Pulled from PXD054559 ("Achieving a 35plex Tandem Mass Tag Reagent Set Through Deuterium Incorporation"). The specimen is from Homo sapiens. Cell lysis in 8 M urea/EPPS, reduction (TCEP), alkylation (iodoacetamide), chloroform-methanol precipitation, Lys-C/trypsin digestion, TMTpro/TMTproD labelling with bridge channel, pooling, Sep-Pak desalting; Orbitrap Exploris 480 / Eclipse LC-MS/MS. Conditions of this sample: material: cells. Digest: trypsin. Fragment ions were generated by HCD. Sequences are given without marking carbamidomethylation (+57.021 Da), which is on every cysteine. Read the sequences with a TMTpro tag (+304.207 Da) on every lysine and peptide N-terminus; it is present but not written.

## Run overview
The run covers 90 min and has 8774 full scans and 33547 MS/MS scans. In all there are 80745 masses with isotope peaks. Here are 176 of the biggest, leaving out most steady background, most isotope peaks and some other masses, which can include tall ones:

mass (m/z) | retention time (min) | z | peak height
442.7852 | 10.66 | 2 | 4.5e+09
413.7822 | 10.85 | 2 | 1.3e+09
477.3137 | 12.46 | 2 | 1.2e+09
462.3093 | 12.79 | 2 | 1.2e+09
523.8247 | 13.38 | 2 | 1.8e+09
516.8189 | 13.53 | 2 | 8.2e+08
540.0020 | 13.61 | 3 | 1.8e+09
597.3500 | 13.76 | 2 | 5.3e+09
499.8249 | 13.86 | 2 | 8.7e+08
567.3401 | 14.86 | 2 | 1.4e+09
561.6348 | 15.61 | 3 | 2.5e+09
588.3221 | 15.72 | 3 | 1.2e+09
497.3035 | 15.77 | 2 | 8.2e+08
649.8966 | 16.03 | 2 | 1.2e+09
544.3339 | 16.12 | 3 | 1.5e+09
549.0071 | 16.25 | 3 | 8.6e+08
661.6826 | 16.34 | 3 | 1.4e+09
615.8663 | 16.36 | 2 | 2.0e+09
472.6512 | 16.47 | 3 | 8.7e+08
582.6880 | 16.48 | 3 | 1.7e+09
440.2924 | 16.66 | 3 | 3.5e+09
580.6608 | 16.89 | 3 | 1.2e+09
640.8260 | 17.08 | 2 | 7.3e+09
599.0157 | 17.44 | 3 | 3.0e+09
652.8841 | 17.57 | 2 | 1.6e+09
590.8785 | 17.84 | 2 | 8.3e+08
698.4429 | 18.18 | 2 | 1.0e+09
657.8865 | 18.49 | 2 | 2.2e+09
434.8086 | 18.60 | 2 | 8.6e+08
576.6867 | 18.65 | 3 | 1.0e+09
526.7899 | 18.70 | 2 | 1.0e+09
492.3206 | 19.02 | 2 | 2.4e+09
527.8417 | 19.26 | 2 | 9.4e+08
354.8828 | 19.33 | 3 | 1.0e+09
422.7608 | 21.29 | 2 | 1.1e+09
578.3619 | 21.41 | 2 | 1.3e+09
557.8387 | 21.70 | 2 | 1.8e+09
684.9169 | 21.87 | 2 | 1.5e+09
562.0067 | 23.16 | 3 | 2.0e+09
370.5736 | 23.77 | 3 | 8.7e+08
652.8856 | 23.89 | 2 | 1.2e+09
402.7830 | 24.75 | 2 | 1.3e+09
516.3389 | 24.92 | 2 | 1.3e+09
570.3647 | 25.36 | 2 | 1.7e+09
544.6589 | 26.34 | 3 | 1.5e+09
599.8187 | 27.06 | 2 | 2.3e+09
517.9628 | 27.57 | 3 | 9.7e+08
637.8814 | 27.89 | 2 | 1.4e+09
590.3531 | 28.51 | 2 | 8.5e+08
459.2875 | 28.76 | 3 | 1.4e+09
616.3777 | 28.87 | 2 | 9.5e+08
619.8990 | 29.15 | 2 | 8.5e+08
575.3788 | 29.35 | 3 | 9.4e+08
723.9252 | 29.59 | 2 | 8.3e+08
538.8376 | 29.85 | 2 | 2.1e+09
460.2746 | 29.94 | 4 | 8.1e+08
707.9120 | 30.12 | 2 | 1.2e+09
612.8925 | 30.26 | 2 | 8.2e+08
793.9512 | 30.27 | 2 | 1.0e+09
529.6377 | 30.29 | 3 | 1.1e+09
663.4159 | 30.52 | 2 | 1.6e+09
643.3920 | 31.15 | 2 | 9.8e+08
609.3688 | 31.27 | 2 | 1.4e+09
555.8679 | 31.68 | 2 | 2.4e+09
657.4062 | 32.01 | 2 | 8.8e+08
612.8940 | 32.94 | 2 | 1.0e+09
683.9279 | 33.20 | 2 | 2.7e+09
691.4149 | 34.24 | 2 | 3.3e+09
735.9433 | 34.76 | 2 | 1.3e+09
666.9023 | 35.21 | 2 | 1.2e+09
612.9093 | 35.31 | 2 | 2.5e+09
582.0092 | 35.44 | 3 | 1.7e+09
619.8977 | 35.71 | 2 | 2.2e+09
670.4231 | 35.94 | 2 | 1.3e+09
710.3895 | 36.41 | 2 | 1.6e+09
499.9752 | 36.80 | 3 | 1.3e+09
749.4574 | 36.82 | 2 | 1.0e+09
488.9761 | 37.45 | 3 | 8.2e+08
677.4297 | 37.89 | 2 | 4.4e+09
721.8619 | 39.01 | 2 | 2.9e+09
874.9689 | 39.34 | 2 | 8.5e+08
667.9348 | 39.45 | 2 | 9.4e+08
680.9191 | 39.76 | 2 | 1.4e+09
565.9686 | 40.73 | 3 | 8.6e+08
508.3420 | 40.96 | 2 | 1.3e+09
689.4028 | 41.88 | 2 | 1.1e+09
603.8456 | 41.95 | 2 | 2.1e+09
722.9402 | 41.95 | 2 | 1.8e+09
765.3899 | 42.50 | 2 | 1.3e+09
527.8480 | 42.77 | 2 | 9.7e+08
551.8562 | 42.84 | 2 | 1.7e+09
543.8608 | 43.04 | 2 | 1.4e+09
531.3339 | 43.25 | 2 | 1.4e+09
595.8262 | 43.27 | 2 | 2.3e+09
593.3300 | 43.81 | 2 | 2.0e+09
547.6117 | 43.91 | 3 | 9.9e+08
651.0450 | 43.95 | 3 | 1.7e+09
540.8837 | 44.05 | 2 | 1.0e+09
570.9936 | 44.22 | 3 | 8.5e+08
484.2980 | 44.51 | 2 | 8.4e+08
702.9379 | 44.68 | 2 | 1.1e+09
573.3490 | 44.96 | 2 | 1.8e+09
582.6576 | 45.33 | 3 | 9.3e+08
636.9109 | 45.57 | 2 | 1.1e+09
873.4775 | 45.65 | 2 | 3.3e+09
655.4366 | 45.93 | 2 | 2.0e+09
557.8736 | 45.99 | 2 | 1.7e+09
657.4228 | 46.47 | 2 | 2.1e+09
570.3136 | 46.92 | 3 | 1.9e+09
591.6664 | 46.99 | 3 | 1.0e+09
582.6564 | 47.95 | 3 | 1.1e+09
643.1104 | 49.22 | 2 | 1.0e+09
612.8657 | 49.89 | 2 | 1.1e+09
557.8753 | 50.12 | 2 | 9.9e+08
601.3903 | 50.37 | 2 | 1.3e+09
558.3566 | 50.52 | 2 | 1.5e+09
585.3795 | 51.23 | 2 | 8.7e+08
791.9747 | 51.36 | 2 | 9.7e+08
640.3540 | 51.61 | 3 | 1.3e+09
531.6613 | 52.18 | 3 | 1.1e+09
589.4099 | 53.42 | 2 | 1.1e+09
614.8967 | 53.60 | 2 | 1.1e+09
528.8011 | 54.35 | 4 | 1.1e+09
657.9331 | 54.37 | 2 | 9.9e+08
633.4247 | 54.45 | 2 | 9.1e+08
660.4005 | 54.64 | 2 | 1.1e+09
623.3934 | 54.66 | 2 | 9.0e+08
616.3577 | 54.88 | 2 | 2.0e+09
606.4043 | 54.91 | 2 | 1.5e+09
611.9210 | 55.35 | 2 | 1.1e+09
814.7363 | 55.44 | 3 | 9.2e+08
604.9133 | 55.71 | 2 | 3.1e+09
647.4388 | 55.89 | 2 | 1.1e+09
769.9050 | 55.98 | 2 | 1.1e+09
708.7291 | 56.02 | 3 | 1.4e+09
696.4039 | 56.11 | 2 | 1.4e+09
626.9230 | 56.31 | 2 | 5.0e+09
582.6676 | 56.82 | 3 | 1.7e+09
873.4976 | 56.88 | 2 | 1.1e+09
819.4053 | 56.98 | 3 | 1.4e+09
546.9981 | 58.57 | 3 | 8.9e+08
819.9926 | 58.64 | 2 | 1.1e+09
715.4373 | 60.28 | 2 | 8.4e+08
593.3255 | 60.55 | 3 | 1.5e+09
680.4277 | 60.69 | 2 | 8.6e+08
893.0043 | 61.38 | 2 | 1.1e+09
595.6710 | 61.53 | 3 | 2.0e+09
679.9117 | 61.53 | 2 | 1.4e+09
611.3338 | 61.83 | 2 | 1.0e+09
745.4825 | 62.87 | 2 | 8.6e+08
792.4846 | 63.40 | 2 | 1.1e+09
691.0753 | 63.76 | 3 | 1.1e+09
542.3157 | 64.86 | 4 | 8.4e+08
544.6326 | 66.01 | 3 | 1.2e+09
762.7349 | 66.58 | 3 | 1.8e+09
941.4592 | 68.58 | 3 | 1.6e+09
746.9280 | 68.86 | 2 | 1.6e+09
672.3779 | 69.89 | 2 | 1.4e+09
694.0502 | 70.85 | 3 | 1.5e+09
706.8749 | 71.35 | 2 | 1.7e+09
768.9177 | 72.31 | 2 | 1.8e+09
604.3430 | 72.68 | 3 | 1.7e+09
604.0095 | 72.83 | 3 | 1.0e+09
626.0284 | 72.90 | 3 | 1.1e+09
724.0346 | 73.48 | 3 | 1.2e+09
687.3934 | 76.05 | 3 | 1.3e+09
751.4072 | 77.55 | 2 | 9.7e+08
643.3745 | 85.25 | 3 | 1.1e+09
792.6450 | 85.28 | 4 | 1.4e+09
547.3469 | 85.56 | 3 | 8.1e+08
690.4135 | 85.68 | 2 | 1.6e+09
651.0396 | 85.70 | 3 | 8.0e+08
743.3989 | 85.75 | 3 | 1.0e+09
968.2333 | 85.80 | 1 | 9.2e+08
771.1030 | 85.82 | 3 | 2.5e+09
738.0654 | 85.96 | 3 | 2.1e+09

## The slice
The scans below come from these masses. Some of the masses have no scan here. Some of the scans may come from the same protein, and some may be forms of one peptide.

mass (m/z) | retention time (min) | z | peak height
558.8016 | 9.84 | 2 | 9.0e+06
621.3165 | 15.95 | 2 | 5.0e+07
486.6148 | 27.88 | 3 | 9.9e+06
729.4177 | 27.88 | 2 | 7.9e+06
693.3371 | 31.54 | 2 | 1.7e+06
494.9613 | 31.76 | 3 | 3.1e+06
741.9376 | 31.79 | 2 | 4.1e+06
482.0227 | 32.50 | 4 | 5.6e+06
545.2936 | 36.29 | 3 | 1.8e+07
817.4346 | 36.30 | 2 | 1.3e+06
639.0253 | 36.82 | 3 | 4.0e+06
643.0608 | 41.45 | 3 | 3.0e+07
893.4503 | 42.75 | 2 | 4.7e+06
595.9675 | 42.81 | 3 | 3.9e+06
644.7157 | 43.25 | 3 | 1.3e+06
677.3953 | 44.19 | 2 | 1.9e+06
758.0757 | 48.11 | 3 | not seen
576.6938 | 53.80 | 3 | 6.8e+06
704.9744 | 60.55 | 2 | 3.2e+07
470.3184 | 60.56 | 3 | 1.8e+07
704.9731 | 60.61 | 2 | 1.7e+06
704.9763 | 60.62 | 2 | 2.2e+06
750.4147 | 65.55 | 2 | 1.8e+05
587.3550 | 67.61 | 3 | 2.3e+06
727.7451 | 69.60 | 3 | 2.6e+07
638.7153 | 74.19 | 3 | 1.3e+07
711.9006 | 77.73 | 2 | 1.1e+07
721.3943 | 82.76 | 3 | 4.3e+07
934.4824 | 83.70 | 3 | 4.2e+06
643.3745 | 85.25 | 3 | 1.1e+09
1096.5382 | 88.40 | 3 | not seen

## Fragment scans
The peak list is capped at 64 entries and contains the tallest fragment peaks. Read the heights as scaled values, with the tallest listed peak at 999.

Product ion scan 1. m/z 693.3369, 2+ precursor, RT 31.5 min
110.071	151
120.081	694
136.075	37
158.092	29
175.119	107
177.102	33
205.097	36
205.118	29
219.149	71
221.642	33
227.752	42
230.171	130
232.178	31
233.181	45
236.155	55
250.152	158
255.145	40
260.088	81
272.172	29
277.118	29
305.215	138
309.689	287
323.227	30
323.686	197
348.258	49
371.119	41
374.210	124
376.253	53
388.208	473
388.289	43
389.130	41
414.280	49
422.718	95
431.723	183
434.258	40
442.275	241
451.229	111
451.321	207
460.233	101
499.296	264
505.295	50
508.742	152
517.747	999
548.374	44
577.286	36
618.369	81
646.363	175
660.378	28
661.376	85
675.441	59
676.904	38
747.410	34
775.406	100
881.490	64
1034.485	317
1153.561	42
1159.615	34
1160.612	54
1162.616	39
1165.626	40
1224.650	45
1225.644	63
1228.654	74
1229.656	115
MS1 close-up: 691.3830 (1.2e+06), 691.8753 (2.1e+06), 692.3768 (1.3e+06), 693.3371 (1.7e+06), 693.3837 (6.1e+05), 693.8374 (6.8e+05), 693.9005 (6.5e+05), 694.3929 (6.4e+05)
Possible peptides:
- HGFESGDFVS (prob. 99%)
Source protein: Ubiquitin-like modifier-activating enzyme 1 (UBA1, P22314)
Fragment ions: b7 2+ at 517.75; immonium F at 120.08; b7 at 1034.49; b2 at 499.30; b1 at 442.28; b5 2+ at 431.72; b3 at 646.36; b7-H2O 2+ at 508.74; immonium H at 110.07; intact tag at 305.22; b6-H2O 2+ at 451.23; b6 2+ at 460.23; b4 at 775.41; b5-H2O 2+ at 422.72; a3 at 618.37; internal SGD at 260.09; a1 at 414.28; internal ESGD at 389.13; internal GF at 205.10; a4 at 747.41; internal GF-CO at 177.10; internal FE at 277.12; y2 at 205.12

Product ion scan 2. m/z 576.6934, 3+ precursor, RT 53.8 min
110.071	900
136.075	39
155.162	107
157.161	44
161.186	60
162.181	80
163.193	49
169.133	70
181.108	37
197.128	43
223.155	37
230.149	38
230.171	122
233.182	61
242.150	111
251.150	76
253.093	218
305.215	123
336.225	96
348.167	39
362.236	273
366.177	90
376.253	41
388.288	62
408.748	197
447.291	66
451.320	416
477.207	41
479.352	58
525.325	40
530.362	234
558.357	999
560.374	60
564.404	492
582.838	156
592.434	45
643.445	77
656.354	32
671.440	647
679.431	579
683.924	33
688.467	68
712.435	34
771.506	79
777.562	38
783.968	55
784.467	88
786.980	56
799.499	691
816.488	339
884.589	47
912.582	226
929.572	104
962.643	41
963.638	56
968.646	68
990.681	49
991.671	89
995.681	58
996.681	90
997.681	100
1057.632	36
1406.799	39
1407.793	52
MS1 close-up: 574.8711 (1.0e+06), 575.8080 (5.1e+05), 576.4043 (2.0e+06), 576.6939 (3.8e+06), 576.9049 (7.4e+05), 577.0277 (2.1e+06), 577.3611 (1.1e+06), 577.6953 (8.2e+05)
Possible peptides:
- GPVLQLHDLK (prob. 99%)
Source protein: Cell surface glycoprotein MUC18 (MCAM, P43121)
Fragment ions: b3 at 558.36; immonium H at 110.07; b5 at 799.50; b4 at 671.44; y3 at 679.43; y2 at 564.40; y1 at 451.32; y4 at 816.49; b1 at 362.24; a3 at 530.36; b6 at 912.58; internal HD at 253.09; y4 2+ at 408.75; b8 2+ at 582.84; intact tag at 305.22; internal LQ at 242.15; y5 at 929.57; internal LHD at 366.18; a5 at 771.51; a4 at 643.45; internal LH at 251.15; internal PV-CO at 169.13; a6 at 884.59; internal PV at 197.13; b7 2+ at 525.33; internal LH-CO at 223.16; y6 at 1057.63; y9 2+ at 683.92

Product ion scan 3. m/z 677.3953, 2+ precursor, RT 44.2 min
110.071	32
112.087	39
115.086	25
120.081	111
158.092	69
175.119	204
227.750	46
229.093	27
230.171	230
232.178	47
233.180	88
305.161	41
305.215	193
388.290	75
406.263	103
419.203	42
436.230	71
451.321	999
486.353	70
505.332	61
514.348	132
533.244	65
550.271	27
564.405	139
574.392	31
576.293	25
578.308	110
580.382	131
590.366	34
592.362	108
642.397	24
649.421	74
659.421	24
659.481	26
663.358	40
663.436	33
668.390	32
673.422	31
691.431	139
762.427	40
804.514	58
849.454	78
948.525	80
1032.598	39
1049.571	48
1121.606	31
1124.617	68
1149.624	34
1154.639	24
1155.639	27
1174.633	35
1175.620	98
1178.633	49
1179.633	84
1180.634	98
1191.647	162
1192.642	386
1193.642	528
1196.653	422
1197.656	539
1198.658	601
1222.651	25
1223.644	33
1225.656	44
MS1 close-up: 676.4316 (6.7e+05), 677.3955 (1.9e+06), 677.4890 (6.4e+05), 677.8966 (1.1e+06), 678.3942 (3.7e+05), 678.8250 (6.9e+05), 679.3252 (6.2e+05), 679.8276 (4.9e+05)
Possible peptides:
- TVSVLNGGFR (prob. 99%)
Source protein: Thiosulfate sulfurtransferase (TST, Q16762)
Fragment ions: y1 at 175.12; intact tag at 305.22; b4 at 691.43; immonium F at 120.08; b3 at 592.36; b1 at 406.26; y9 at 948.53; y8 at 849.45; y4 at 436.23; y1-NH3 at 158.09; y5-NH3 at 533.24; b2 at 505.33; b5 at 804.51; y4-NH3 at 419.20; y2-NH3 at 305.16; y7 at 762.43; y6 at 663.36; b8 at 1032.60; immonium R-NH3 at 112.09; a4 at 663.44; parent-H2O 2+ at 668.39; b4-H2O at 673.42; y5 at 550.27

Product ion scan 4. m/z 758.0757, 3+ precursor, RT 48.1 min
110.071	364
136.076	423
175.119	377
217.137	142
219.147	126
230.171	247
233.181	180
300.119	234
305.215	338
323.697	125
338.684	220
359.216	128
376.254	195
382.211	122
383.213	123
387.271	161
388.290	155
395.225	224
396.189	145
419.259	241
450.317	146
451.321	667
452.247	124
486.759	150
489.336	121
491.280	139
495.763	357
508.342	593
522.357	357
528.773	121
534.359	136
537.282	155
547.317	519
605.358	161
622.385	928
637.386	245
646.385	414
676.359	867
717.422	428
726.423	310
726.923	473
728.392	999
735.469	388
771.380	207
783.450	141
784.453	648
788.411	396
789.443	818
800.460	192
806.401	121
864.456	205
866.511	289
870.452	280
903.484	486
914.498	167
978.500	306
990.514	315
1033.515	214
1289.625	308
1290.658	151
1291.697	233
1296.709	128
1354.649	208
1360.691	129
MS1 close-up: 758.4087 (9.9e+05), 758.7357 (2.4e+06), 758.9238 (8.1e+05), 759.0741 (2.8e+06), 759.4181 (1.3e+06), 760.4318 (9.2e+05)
Possible peptides:
- NQELNSTESVMINGK (prob. 99%)
Source protein: Scm-like with four MBT domains protein 1 (SFMBT1, Q9UHJ3)
Fragment ions: y3 at 622.39; b3 at 676.36; b4 at 789.44; y1 at 451.32; y2 at 508.34; b2 at 547.32; b5 at 903.48; y4 at 735.47; intact tag at 305.22; b6 at 990.51; b9-H2O at 1289.63; y5 at 866.51; b1 at 419.26; y3-NH3 at 605.36

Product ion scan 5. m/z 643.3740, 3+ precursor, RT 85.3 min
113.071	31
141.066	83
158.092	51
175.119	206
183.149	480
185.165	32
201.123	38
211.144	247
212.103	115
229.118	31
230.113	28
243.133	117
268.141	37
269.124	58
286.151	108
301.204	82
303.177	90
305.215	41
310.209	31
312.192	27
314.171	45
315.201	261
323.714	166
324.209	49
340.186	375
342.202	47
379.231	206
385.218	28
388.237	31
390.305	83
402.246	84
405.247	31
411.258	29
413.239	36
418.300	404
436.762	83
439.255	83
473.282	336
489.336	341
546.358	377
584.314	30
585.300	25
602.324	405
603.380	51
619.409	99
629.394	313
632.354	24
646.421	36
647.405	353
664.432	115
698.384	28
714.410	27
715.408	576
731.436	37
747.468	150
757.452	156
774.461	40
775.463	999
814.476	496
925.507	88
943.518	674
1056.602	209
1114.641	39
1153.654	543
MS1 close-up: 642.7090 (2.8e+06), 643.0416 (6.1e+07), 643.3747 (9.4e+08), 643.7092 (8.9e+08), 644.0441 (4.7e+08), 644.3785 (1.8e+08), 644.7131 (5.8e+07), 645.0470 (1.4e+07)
Possible peptides:
- LAGTQPLEVLEAVQR (prob. 99%)
Source protein: Ubiquitin-like modifier-activating enzyme 1 (UBA1, P22314)
Fragment ions: b5 at 775.46; y8 at 943.52; y6 at 715.41; y10 at 1153.65; y7 at 814.48; internal PL-CO at 183.15; y5 at 602.32; b1 at 418.30; b3 at 546.36; internal PLE at 340.19; b4 at 647.41; b2 at 489.34; y4 at 473.28; b4-H2O at 629.39; internal PL at 211.14; y9 at 1056.60; y1 at 175.12; b5-H2O at 757.45; a5 at 747.47; internal LE at 243.13; internal TQ-H2O at 212.10; y2-NH3 at 286.15; a4 at 619.41; y2 at 303.18; y8-H2O at 925.51; y3 at 402.25; internal PLEV at 439.26; a1 at 390.31; y1-NH3 at 158.09; internal LEV at 342.20; internal LEA at 314.17; intact tag at 305.22; b8 at 1114.64; internal EV-CO at 201.12; internal VLEA at 413.24; internal EV at 229.12; y5-H2O at 584.31; y6-NH3 at 698.38; internal TQ at 230.11; y3-NH3 at 385.22; y5-NH3 at 585.30; y11-H2O 2+ at 632.35

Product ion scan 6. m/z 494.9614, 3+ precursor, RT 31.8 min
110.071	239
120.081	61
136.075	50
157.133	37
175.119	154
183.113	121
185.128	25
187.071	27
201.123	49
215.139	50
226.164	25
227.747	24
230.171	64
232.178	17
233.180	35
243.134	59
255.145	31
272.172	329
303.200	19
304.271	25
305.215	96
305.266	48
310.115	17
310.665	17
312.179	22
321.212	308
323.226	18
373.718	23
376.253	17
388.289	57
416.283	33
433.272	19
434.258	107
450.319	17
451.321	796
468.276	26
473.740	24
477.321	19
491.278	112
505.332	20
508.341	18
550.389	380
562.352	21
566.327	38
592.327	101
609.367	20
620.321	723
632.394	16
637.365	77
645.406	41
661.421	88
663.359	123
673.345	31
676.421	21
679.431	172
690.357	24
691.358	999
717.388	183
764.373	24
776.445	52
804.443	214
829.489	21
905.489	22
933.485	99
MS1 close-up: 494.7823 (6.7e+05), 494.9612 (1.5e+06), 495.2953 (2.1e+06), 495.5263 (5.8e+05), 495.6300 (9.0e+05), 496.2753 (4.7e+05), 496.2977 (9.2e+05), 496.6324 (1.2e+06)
Possible peptides:
- EGEALEVK (prob. 99%)
Source protein: Mitochondrial import receptor subunit TOM70 (TOMM70, O94826)
Fragment ions: b4 at 691.36; y1 at 451.32; b3 at 620.32; y2 at 550.39; b5 at 804.44; y3 at 679.43; a4 at 663.36; b2 at 491.28; b1 at 434.26; a3 at 592.33; b6 at 933.49; intact tag at 305.22; y3-H2O at 661.42; internal LE at 243.13; a5 at 776.45; internal LE-CO at 215.14; internal AL-CO at 157.13; b4-H2O at 673.35; internal GE at 187.07; internal AL at 185.13; y1 2+ at 226.16; a6 at 905.49

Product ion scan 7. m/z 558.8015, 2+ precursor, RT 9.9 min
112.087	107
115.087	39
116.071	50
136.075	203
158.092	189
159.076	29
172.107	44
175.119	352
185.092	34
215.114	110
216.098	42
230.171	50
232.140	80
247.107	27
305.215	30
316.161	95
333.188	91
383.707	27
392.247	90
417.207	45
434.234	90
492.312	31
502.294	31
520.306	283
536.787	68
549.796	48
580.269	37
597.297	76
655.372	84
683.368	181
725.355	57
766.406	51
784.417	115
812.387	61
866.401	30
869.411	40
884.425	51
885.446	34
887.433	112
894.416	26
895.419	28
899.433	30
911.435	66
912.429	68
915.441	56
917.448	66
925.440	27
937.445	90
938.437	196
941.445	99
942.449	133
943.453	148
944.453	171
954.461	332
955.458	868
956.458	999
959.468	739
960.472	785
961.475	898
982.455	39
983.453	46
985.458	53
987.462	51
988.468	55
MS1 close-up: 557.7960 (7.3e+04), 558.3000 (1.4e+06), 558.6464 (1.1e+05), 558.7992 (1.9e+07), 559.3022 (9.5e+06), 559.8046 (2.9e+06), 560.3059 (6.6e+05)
Possible peptides:
- SQYTTGR (prob. 99%)
Source protein: DNA replication licensing factor MCM7 (MCM7, P33993)
Fragment ions: y1 at 175.12; b2 at 520.31; immonium Y at 136.08; y1-NH3 at 158.09; b3 at 683.37; b4 at 784.42; y2-NH3 at 215.11; immonium R-NH3 at 112.09; y3-NH3 at 316.16; y3 at 333.19; y4 at 434.23; b1 at 392.25; a3 at 655.37; y2 at 232.14; y5 at 597.30; y6 at 725.36; b4-H2O at 766.41; parent-H2O 2+ at 549.80; y4-NH3 at 417.21; y5-NH3 at 580.27; b2-H2O at 502.29; a2 at 492.31; intact tag at 305.22

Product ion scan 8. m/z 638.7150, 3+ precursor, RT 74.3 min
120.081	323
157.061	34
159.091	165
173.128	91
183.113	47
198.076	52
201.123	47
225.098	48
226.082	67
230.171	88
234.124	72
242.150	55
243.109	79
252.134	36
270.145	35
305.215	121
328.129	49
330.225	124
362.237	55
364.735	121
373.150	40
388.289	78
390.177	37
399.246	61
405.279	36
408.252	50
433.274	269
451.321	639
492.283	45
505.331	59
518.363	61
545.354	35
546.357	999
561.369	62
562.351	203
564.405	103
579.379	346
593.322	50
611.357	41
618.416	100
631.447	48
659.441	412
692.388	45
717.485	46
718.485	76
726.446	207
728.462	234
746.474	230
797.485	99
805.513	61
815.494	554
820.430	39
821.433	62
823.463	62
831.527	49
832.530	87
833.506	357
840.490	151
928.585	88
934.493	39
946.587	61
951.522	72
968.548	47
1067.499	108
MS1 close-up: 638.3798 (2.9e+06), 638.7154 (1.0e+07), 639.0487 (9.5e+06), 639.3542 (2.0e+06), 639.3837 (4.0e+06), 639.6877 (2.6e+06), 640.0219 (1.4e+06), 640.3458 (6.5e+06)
Possible peptides:
- GALLSSIQNFQK (prob. 99%)
Source protein: PX domain-containing protein kinase-like protein (PXK, Q7Z7A4)
Fragment ions: b3 at 546.36; y1 at 451.32; b6-H2O at 815.49; b4 at 659.44; b6 at 833.51; y2 at 579.38; immonium F at 120.08; b2 at 433.27; b5-H2O at 728.46; b5 at 746.47; y3 at 726.45; y2-NH3 at 562.35; y4 at 840.49; intact tag at 305.22; internal LS-CO at 173.13; b7-H2O at 928.59; internal QN at 243.11; y5-NH3 at 951.52; y2-H2O at 561.37; y4-NH3 at 823.46; a3 at 518.36; a6 at 805.51; b7 at 946.59; b1 at 362.24; internal IQ at 242.15; a4 at 631.45; internal LS at 201.12; internal LS-H2O at 183.11; y5 at 968.55; internal QNF at 390.18; a2 at 405.28

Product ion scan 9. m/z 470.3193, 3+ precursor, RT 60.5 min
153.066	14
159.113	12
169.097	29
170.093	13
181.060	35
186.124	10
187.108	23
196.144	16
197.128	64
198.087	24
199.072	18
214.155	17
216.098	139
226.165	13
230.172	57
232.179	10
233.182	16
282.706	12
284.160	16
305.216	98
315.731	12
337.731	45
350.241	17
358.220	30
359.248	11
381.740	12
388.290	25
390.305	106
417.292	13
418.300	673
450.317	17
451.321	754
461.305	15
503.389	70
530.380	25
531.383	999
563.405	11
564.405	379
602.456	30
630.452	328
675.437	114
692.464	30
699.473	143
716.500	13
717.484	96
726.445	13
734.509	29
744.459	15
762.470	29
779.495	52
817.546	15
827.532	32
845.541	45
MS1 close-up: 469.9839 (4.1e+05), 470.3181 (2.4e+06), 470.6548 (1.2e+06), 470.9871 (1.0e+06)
Possible peptides:
- LIVSQLK (prob. 99%)
Source protein: Fanconi anemia group D2 protein (FANCD2, Q9BXW9)
Fragment ions: b2 at 531.38; y1 at 451.32; b1 at 418.30; y2 at 564.41; b3 at 630.45; b4-H2O at 699.47; internal SQ at 216.10; y3-NH3 at 675.44; a1 at 390.31; intact tag at 305.22; b4 at 717.48; a2 at 503.39; y4 at 779.50; b5 at 845.54; b5-H2O at 827.53; a3 at 602.46; y3 at 692.46; internal VS-H2O at 169.10; y4-NH3 at 762.47; internal SQ-H2O at 198.09; internal VS at 187.11; a5 at 817.55; y1 2+ at 226.17; y2 2+ at 282.71; internal VS-CO at 159.11; y4-NH3 2+ at 381.74

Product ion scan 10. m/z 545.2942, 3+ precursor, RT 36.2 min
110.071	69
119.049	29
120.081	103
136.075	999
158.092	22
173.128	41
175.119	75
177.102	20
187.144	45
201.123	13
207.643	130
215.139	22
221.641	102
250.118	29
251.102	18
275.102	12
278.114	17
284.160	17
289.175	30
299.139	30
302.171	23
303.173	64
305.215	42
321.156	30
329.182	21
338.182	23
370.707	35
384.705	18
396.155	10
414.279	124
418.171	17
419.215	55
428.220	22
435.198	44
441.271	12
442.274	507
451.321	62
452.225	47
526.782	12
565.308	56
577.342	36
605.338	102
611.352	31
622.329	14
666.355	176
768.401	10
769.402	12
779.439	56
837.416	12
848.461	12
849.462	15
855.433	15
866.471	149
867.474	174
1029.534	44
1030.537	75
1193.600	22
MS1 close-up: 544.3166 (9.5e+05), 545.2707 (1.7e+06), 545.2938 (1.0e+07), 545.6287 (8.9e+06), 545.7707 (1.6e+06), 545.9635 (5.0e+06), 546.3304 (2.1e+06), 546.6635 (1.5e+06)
Possible peptides:
- HYYSITINYR (prob. 99%)
Source protein: 26S proteasome non-ATPase regulatory subunit 14 (PSMD14, O00487)
Fragment ions: immonium Y at 136.08; b1 at 442.27; y5 at 666.36; y7 at 866.47; a1 at 414.28; b2 at 605.34; b1 2+ at 221.64; y1 at 175.12; immonium H at 110.07; b2 2+ at 303.17; y4 at 565.31; y6 at 779.44; b4-H2O 2+ at 419.22; y3 at 452.23; internal IT-CO at 187.14; y3-NH3 at 435.20; y8 at 1029.53; intact tag at 305.22; internal SI-CO at 173.13; a2 at 577.34; y2-NH3 at 321.16; internal NY-CO at 250.12; y2 at 338.18; internal SIT at 302.17; b4 2+ at 428.22; y1-NH3 at 158.09; internal IT at 215.14; internal TIN at 329.18; b3 2+ at 384.71; internal YS at 251.10; internal SIT-H2O at 284.16; internal NY at 278.11; b4 at 855.43; internal SI at 201.12; b4-H2O at 837.42; y7-H2O at 848.46; b3 at 768.40

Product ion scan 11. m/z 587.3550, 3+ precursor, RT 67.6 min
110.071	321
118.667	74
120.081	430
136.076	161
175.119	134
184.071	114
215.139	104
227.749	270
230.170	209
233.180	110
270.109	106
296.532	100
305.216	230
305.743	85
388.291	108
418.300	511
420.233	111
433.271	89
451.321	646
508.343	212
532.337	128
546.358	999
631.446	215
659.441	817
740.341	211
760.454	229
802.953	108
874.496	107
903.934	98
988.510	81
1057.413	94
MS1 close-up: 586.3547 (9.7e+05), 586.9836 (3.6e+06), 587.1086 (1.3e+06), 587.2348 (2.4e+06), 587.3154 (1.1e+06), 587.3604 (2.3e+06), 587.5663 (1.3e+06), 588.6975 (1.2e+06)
Possible peptides: unknown

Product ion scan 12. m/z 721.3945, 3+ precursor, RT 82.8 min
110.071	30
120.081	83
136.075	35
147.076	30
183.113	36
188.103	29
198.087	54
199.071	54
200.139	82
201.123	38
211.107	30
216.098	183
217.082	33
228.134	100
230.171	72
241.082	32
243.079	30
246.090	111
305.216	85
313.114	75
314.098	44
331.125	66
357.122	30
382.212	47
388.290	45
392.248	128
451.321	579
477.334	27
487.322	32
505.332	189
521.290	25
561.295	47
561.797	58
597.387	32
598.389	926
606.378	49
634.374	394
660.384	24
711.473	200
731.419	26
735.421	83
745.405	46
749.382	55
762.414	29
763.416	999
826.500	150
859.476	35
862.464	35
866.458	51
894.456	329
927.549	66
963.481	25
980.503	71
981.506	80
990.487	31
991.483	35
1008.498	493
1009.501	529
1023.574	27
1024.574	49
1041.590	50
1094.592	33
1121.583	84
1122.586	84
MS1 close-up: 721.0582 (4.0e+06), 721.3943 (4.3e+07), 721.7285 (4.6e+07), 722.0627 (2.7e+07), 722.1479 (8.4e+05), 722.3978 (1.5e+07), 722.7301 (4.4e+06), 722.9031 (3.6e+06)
Possible peptides:
- SLEEMNINTDIFK (prob. 99%)
Source protein: Isoform 4 of Inhibitor of nuclear factor kappa-B kinase-interacting protein (IKBIP, Q70UQ0-4)
Fragment ions: b4 at 763.42; y2 at 598.39; y1 at 451.32; b6 isotope at 1009.50; b6 at 1008.50; b3 at 634.37; b5 at 894.46; y3 at 711.47; b2 at 505.33; internal NT at 216.10; y4 at 826.50; b1 at 392.25; internal MN at 246.09; internal NI at 228.13; intact tag at 305.22; b7 isotope at 1122.59; b7 at 1121.58; a4 at 735.42; immonium F at 120.08; internal NI-CO at 200.14; a6 isotope at 981.51; internal NTD-H2O at 313.11; a6 at 980.50; y5 at 927.55; internal NTD at 331.13; internal TD-H2O at 199.07; internal NT-H2O at 198.09; a5 at 866.46; y6 at 1041.59; a3 at 606.38; b4-H2O at 745.41; b6-H2O isotope at 991.48; internal TD at 217.08; b2-H2O at 487.32; b6-H2O at 990.49; internal NT-CO at 188.10; y6-H2O at 1023.57; a2 at 477.33

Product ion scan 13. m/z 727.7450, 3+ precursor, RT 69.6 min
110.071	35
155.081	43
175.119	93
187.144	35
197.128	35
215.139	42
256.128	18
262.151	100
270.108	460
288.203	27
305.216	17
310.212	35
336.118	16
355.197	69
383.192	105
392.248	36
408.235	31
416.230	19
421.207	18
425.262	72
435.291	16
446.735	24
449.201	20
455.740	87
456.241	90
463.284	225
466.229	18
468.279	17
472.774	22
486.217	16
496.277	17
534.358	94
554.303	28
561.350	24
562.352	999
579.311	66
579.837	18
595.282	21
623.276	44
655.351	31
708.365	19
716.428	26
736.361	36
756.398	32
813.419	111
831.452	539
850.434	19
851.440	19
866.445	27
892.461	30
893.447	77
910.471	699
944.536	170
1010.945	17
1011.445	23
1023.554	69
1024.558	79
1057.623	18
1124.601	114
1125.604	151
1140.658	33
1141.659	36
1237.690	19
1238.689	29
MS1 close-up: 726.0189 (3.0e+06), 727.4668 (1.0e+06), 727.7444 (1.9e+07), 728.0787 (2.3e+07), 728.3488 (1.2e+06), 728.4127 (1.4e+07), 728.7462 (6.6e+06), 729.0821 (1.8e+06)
Possible peptides:
- SAVPGDLLTLPGTTEHLR (prob. 99%)
Source protein: Protein KTI12 homolog (KTI12, Q96EK9)
Fragment ions: b3 at 562.35; y8 at 910.47; b6 at 831.45; internal PGD at 270.11; b2 at 463.28; b7 at 944.54; y10 isotope at 1125.60; y10 at 1124.60; y7 at 813.42; internal PGDL at 383.19; a3 at 534.36; y1 at 175.12; y8 2+ isotope at 456.24; y8 2+ at 455.74; y9 isotope at 1024.56; y8-NH3 at 893.45; y3 at 425.26; y9 at 1023.55; internal PGTTEH at 623.28; internal PG at 155.08; internal LT at 215.14; b9-H2O isotope at 1141.66; b1 at 392.25; internal LT-CO at 187.14; internal VP at 197.13; immonium H at 110.07; b9-H2O at 1140.66; y6 at 756.40; y5 at 655.35; y3-NH3 at 408.24; y8-H2O at 892.46; y11 isotope at 1238.69; y4 at 554.30; y2 at 288.20; b5 at 716.43; y8-H2O 2+ at 446.74; y11 at 1237.69; internal PGT at 256.13; b8 at 1057.62; internal PGDLL at 496.28; intact tag at 305.22; internal PGTTE at 486.22; a2 at 435.29

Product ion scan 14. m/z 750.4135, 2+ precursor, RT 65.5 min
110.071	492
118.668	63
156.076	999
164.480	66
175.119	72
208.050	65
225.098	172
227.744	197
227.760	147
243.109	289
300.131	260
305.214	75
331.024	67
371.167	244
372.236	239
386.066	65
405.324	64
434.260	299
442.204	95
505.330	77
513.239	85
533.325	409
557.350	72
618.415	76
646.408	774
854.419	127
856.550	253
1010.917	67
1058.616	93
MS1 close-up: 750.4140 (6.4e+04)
Possible peptides: unassigned

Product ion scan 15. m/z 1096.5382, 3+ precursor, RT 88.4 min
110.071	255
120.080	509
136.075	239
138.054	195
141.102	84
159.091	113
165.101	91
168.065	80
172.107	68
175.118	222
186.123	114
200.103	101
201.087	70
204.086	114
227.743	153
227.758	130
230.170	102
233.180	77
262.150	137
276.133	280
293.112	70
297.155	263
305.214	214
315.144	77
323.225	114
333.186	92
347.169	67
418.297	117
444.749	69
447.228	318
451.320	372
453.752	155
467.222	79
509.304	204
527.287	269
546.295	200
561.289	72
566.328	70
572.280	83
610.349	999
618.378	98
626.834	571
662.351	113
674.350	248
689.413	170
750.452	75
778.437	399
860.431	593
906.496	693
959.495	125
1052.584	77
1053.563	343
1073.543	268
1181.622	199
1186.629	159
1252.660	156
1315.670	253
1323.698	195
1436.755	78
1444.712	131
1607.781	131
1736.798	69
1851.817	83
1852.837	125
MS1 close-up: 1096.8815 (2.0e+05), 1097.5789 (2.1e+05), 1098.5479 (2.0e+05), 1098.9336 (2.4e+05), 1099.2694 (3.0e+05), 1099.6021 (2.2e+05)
Possible peptides:
- GFTPAQFQAALDEYEELNVWQVNASR (prob. 90%)
Source protein: DNA replication licensing factor MCM7 (MCM7, P33993)
Fragment ions: b3 at 610.35; b6 at 906.50; y7 at 860.43; immonium F at 120.08; b5 at 778.44; b7 at 1053.56; y4 at 447.23; internal QF at 276.13; y9 at 1073.54; internal PAQ at 297.16; y11 at 1315.67; y6 at 674.35; immonium Y at 136.08; y1 at 175.12; intact tag at 305.21; b2 at 509.30; y5 at 546.30; b8 at 1181.62; b10 at 1323.70; y10 at 1186.63; b9 at 1252.66; y2 at 262.15; y12 at 1444.71; y13 at 1607.78; y8 at 959.50; immonium W at 159.09; internal AQ at 200.10; y3 at 333.19; internal PAQFQ at 572.28; internal WQ at 315.14; internal EY at 293.11; y14 at 1736.80; internal AQ-CO at 172.11; internal AQF at 347.17

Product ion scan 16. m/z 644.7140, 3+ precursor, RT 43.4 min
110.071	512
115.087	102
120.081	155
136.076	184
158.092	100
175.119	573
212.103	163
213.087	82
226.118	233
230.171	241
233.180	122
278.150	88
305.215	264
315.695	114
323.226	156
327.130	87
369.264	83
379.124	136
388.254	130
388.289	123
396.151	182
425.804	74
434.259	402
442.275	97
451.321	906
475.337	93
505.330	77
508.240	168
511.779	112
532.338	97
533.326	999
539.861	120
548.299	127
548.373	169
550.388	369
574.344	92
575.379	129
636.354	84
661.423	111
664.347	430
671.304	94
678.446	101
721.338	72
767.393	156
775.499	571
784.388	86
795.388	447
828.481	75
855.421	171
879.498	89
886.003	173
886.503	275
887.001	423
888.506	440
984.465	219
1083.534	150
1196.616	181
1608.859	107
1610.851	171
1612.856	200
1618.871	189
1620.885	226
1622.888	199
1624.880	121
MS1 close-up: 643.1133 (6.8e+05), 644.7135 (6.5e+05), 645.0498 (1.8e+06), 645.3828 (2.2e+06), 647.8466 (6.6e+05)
Possible peptides:
- EVPPTETVPQVK (prob. 99%)
Source protein: REST corepressor 1 (RCOR1, Q9UKL0)
Fragment ions: b2 at 533.33; y1 at 451.32; y4 at 775.50; b1 at 434.26; y2 at 550.39; intact tag at 305.22; y4 2+ at 388.25; y3-NH3 at 661.42; y3 at 678.45; a2 at 505.33; b5 at 828.48

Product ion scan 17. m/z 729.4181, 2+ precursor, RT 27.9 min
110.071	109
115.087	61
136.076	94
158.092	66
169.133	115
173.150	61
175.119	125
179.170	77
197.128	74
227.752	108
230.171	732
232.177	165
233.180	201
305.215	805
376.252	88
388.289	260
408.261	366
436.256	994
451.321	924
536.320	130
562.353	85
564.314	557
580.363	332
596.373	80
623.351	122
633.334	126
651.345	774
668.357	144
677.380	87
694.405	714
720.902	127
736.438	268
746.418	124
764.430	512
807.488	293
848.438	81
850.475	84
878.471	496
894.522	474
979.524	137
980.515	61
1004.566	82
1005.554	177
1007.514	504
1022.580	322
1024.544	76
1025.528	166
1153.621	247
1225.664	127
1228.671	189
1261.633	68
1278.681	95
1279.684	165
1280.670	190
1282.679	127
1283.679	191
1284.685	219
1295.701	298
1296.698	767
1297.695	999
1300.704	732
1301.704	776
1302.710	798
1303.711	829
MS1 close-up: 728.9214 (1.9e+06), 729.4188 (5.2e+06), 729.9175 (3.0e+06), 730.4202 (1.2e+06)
Possible peptides:
- MQSLNEK (prob. 99%)
Source protein: Isoform 4 of Inhibitor of nuclear factor kappa-B kinase-interacting protein (IKBIP, Q70UQ0-4)
Fragment ions: b1 at 436.26; y1 at 451.32; intact tag at 305.22; b3 at 651.35; y3 at 694.41; b2 at 564.31; b4 at 764.43; b6 at 1007.51; b5 at 878.47; y5 at 894.52; a1 at 408.26; y2 at 580.36; y6 at 1022.58; y4 at 807.49; a4 at 736.44; y6-NH3 at 1005.55; a6 at 979.52; a2 at 536.32; parent-NH3 2+ at 720.90; b3-H2O at 633.33; b4-H2O at 746.42; a3 at 623.35; y3-NH3 at 677.38; y2-H2O at 562.35; a5 at 850.48; y6-H2O at 1004.57

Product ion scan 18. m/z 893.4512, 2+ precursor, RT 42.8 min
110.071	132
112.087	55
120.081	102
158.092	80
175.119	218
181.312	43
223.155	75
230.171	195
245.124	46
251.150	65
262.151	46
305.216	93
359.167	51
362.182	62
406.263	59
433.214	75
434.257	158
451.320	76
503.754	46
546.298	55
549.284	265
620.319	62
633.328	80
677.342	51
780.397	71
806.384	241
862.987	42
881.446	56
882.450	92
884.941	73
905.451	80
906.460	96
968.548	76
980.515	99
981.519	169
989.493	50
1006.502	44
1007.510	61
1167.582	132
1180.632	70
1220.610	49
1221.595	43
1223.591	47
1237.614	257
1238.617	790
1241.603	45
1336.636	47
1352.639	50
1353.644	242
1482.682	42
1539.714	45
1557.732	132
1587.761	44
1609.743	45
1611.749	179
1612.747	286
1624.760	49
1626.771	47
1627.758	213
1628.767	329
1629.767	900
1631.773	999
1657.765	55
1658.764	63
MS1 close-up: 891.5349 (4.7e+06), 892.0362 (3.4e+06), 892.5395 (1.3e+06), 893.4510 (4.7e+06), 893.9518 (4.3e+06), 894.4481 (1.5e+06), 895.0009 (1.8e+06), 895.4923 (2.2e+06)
Possible peptides:
- EDAGEVTFSLGNSR (prob. 99%)
Source protein: Obscurin-like protein 1 (OBSL1, O75147)
Fragment ions: b2 at 549.28; y12 at 1237.61; b5 at 806.38; y1 at 175.12; b1 at 434.26; immonium F at 120.08; y9 at 980.52; intact tag at 305.22; y6 at 633.33; y1-NH3 at 158.09; b6 at 905.45; y4 at 433.21; parent-NH3 2+ at 884.94; y7 at 780.40; b3 at 620.32; a1 at 406.26; y8 at 881.45; y5 at 546.30; immonium R-NH3 at 112.09; y3-NH3 at 359.17; b4 at 677.34; y13 at 1352.64; y2 at 262.15; y2-NH3 at 245.12; b7 at 1006.50

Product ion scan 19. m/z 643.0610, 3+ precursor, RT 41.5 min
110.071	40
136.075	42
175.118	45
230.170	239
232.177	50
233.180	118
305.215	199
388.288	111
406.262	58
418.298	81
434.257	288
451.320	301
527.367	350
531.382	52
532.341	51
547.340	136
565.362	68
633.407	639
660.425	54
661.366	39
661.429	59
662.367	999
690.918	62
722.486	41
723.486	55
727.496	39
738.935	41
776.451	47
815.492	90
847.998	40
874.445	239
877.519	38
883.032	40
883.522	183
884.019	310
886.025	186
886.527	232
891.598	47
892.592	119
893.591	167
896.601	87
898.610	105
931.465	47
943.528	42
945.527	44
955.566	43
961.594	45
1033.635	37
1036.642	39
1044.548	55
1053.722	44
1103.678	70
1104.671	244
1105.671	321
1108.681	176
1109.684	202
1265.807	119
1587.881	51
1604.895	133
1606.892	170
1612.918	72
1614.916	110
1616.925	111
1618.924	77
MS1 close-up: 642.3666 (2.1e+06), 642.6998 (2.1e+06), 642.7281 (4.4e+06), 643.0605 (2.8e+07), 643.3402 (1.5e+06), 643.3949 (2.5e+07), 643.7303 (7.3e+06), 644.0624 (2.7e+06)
Possible peptides:
- ELDPDGLKK (prob. 99%)
Source protein: Protein OS-9 (OS9, Q13438)
Fragment ions: b3 at 662.37; y6 2+ at 633.41; y4 2+ at 527.37; y1 at 451.32; b1 at 434.26; b5 at 874.45; intact tag at 305.22; b2 at 547.34; y6 at 1265.81; internal PDGLK at 815.49; y7 2+ at 690.92; a1 at 406.26; b7 at 1044.55; b6 at 931.47; y4 at 1053.72; b8 2+ at 738.94

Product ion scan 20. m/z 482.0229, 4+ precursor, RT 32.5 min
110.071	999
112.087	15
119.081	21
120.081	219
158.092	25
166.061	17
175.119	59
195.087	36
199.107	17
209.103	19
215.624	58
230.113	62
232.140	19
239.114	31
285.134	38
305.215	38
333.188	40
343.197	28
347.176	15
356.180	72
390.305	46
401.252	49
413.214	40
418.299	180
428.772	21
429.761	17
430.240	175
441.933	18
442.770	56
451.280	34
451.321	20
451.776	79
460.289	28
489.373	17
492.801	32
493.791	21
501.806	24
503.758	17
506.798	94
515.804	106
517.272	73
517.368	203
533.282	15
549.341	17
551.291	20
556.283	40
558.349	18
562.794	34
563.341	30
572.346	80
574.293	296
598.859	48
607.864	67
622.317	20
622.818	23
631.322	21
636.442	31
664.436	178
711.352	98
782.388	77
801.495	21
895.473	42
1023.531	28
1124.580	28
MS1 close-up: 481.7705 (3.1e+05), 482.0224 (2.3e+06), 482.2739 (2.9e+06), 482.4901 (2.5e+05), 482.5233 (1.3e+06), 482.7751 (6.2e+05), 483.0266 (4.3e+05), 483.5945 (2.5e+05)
Possible peptides:
- LVFHTQLAHGSPTGR (prob. 99%)
Source protein: PDZ domain-containing protein GIPC1 (GIPC1, O14908)
Fragment ions: immonium H at 110.07; y6 at 574.29; immonium F at 120.08; b2 at 517.37; b1 at 418.30; b3 at 664.44; y4 at 430.24; b6 2+ at 515.80; y7 at 711.35; b6-H2O 2+ at 506.80; b7 2+ at 572.35; b5 2+ at 451.78; y8 at 782.39; y5 at 517.27; y7 2+ at 356.18; b8 2+ at 607.86; internal TQ at 230.11; y1 at 175.12; y4 2+ at 215.62; b5-H2O 2+ at 442.77; b4 2+ at 401.25; b8-H2O 2+ at 598.86; a1 at 390.31; y9 at 895.47; y4-NH3 at 413.21; y3 at 333.19; y6-H2O at 556.28; intact tag at 305.22; internal FH at 285.13; internal HG at 195.09; y11 2+ at 562.79; a3 at 636.44; internal HT at 239.11; b7-H2O 2+ at 563.34; y10 at 1023.53; internal TQL at 343.20; y11 at 1124.58; y1-NH3 at 158.09; y12-H2O 2+ isotope at 622.82; y12 2+ at 631.32; b4 at 801.50; y12-H2O 2+ at 622.32; y2 at 232.14; internal AH at 209.10; y10-NH3 2+ at 503.76; internal PT at 199.11; a2 at 489.37; immonium R-NH3 at 112.09; y7-H2O 2+ at 347.18

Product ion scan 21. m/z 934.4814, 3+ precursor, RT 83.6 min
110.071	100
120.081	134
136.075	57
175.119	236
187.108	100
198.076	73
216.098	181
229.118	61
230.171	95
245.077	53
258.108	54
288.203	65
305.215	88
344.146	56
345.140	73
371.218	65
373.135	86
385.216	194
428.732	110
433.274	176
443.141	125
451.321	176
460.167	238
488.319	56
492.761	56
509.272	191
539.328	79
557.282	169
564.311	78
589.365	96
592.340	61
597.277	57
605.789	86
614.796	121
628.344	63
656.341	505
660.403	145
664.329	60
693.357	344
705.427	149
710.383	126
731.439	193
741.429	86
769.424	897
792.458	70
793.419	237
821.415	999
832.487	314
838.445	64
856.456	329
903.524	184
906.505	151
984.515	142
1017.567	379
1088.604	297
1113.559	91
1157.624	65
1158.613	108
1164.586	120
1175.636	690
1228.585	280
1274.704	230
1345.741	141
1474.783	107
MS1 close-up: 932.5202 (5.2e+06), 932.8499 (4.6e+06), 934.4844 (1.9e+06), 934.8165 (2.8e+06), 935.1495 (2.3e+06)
Possible peptides:
- GM(+15.99)FLSQEDVEAVSANATAATTVLR (prob. 99%)
Source protein: REST corepressor 1 (RCOR1, Q9UKL0)
Fragment ions: b4 at 769.42; y12 at 1175.64; b3 at 656.34; y10 at 1017.57; b5 at 856.46; y8 at 832.49; y11 at 1088.60; b8 at 1228.59; internal SQED at 460.17; y1 at 175.12; y13 at 1274.70; y7 at 731.44; b2 at 509.27; y9 at 903.52; internal SQ at 216.10; b4-CH4SO at 705.43; y6 at 660.40; b6 at 984.52; y14 at 1345.74; immonium F at 120.08; b8-CH4SO at 1164.59; y12-NH3 at 1158.61; y15 at 1474.78; internal VS at 187.11; y5 at 589.37; b7 at 1113.56; intact tag at 305.22; internal QED at 373.14; a4 at 741.43; internal SQE at 345.14; b5-CH4SO at 792.46; y12-H2O at 1157.62; y2 at 288.20; b5-H2O at 838.45; a3 at 628.34; b3-CH4SO at 592.34; internal VE at 229.12; internal EDV at 344.15; y4 at 488.32; internal QE at 258.11; internal ED at 245.08

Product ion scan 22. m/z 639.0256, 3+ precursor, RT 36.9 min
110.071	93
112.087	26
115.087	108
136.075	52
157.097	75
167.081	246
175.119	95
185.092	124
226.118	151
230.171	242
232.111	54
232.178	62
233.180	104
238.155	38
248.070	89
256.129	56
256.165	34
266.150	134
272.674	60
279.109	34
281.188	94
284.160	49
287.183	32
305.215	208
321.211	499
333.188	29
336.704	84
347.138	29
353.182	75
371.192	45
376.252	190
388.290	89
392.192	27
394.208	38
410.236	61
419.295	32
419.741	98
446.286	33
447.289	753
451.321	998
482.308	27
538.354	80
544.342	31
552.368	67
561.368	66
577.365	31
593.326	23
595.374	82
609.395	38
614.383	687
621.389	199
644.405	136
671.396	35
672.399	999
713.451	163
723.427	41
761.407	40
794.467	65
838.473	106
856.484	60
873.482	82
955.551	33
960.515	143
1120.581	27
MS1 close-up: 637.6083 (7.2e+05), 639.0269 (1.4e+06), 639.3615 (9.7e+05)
Possible peptides:
- AAPQPSVSCVYK (prob. 99%)
Source protein: Vitamin K-dependent gamma-carboxylase (GGCX, P38435)
Fragment ions: b4 at 672.40; y1 at 451.32; b2 at 447.29; y2 at 614.38; internal PS-H2O at 167.08; intact tag at 305.22; b1 at 376.25; y3 at 713.45; internal PQ at 226.12; y5 at 960.52; a4 at 644.41; internal PSV-H2O at 266.15; internal PS at 185.09; b6-H2O at 838.47; internal SC at 248.07; y4 at 873.48; internal PS-CO at 157.10; b6 at 856.48; immonium Y at 136.08; internal PSV at 284.16; internal PSVS at 371.19; y11-H2O 2+ at 761.41; internal APQP at 394.21; b7 at 955.55; a2 at 419.30; b3 at 544.34; internal VSC at 347.14

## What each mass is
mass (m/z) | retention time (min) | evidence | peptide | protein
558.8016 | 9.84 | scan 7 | SQYTTGR | MCM7
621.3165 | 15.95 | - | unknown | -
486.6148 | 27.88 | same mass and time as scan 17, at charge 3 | MQSLNEK | IKBIP
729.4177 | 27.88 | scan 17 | MQSLNEK | IKBIP
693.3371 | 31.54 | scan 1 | HGFESGDFVS | UBA1
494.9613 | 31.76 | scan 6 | EGEALEVK | TOMM70
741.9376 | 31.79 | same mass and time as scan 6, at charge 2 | EGEALEVK | TOMM70
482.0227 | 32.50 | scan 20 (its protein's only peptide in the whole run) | LVFHTQLAHGSPTGR | GIPC1 (rests on one peptide)
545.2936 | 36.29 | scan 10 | HYYSITINYR | PSMD14
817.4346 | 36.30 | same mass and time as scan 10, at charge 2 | HYYSITINYR | PSMD14
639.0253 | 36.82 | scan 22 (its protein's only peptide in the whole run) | AAPQPSVSCVYK | GGCX (rests on one peptide)
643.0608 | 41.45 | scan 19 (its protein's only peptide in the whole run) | ELDPDGLKK | OS9 (rests on one peptide)
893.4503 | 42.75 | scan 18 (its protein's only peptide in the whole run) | EDAGEVTFSLGNSR | OBSL1 (rests on one peptide)
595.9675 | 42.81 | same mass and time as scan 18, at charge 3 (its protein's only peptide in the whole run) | EDAGEVTFSLGNSR | OBSL1 (rests on one peptide)
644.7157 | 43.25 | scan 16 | EVPPTETVPQVK | RCOR1
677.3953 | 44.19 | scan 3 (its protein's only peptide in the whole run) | TVSVLNGGFR | TST (rests on one peptide)
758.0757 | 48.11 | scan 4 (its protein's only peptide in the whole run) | NQELNSTESVMINGK | SFMBT1 (rests on one peptide)
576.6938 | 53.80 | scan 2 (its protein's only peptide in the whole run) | GPVLQLHDLK | MCAM (rests on one peptide)
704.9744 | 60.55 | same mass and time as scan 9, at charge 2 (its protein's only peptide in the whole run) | LIVSQLK | FANCD2 (rests on one peptide)
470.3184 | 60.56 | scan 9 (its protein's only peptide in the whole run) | LIVSQLK | FANCD2 (rests on one peptide)
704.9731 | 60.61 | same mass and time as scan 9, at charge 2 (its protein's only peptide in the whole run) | LIVSQLK | FANCD2 (rests on one peptide)
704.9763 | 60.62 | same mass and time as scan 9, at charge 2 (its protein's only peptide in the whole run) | LIVSQLK | FANCD2 (rests on one peptide)
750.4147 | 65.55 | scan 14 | unknown | -
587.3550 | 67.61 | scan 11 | unknown | -
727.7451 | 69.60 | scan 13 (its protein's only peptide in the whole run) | SAVPGDLLTLPGTTEHLR | KTI12 (rests on one peptide)
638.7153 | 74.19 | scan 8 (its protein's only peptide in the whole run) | GALLSSIQNFQK | PXK (rests on one peptide)
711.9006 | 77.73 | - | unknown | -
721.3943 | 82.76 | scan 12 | SLEEMNINTDIFK | IKBIP
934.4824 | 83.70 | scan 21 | GM(+15.99)FLSQEDVEAVSANATAATTVLR | RCOR1
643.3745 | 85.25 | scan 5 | LAGTQPLEVLEAVQR | UBA1
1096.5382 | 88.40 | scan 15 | GFTPAQFQAALDEYEELNVWQVNASR | MCM7

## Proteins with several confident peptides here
- Scans 1 and 5: 2 peptides of Ubiquitin-like modifier-activating enzyme 1 (UBA1, P22314). These scans cover residues 240-249 and 679-693 of its 1058 residues.
- Scans 7 and 15: 2 peptides of DNA replication licensing factor MCM7 (MCM7, P33993). These scans cover residues 401-407 and 688-713 of its 719 residues.
- Scans 12 and 17: 2 peptides of Isoform 4 of Inhibitor of nuclear factor kappa-B kinase-interacting protein (IKBIP, Q70UQ0-4). These scans cover residues 145-151 and 162-174 of its 377 residues.
- Scans 16 and 21: 2 peptides of REST corepressor 1 (RCOR1, Q9UKL0). These scans cover residues 286-297 and 316-339 of its 485 residues.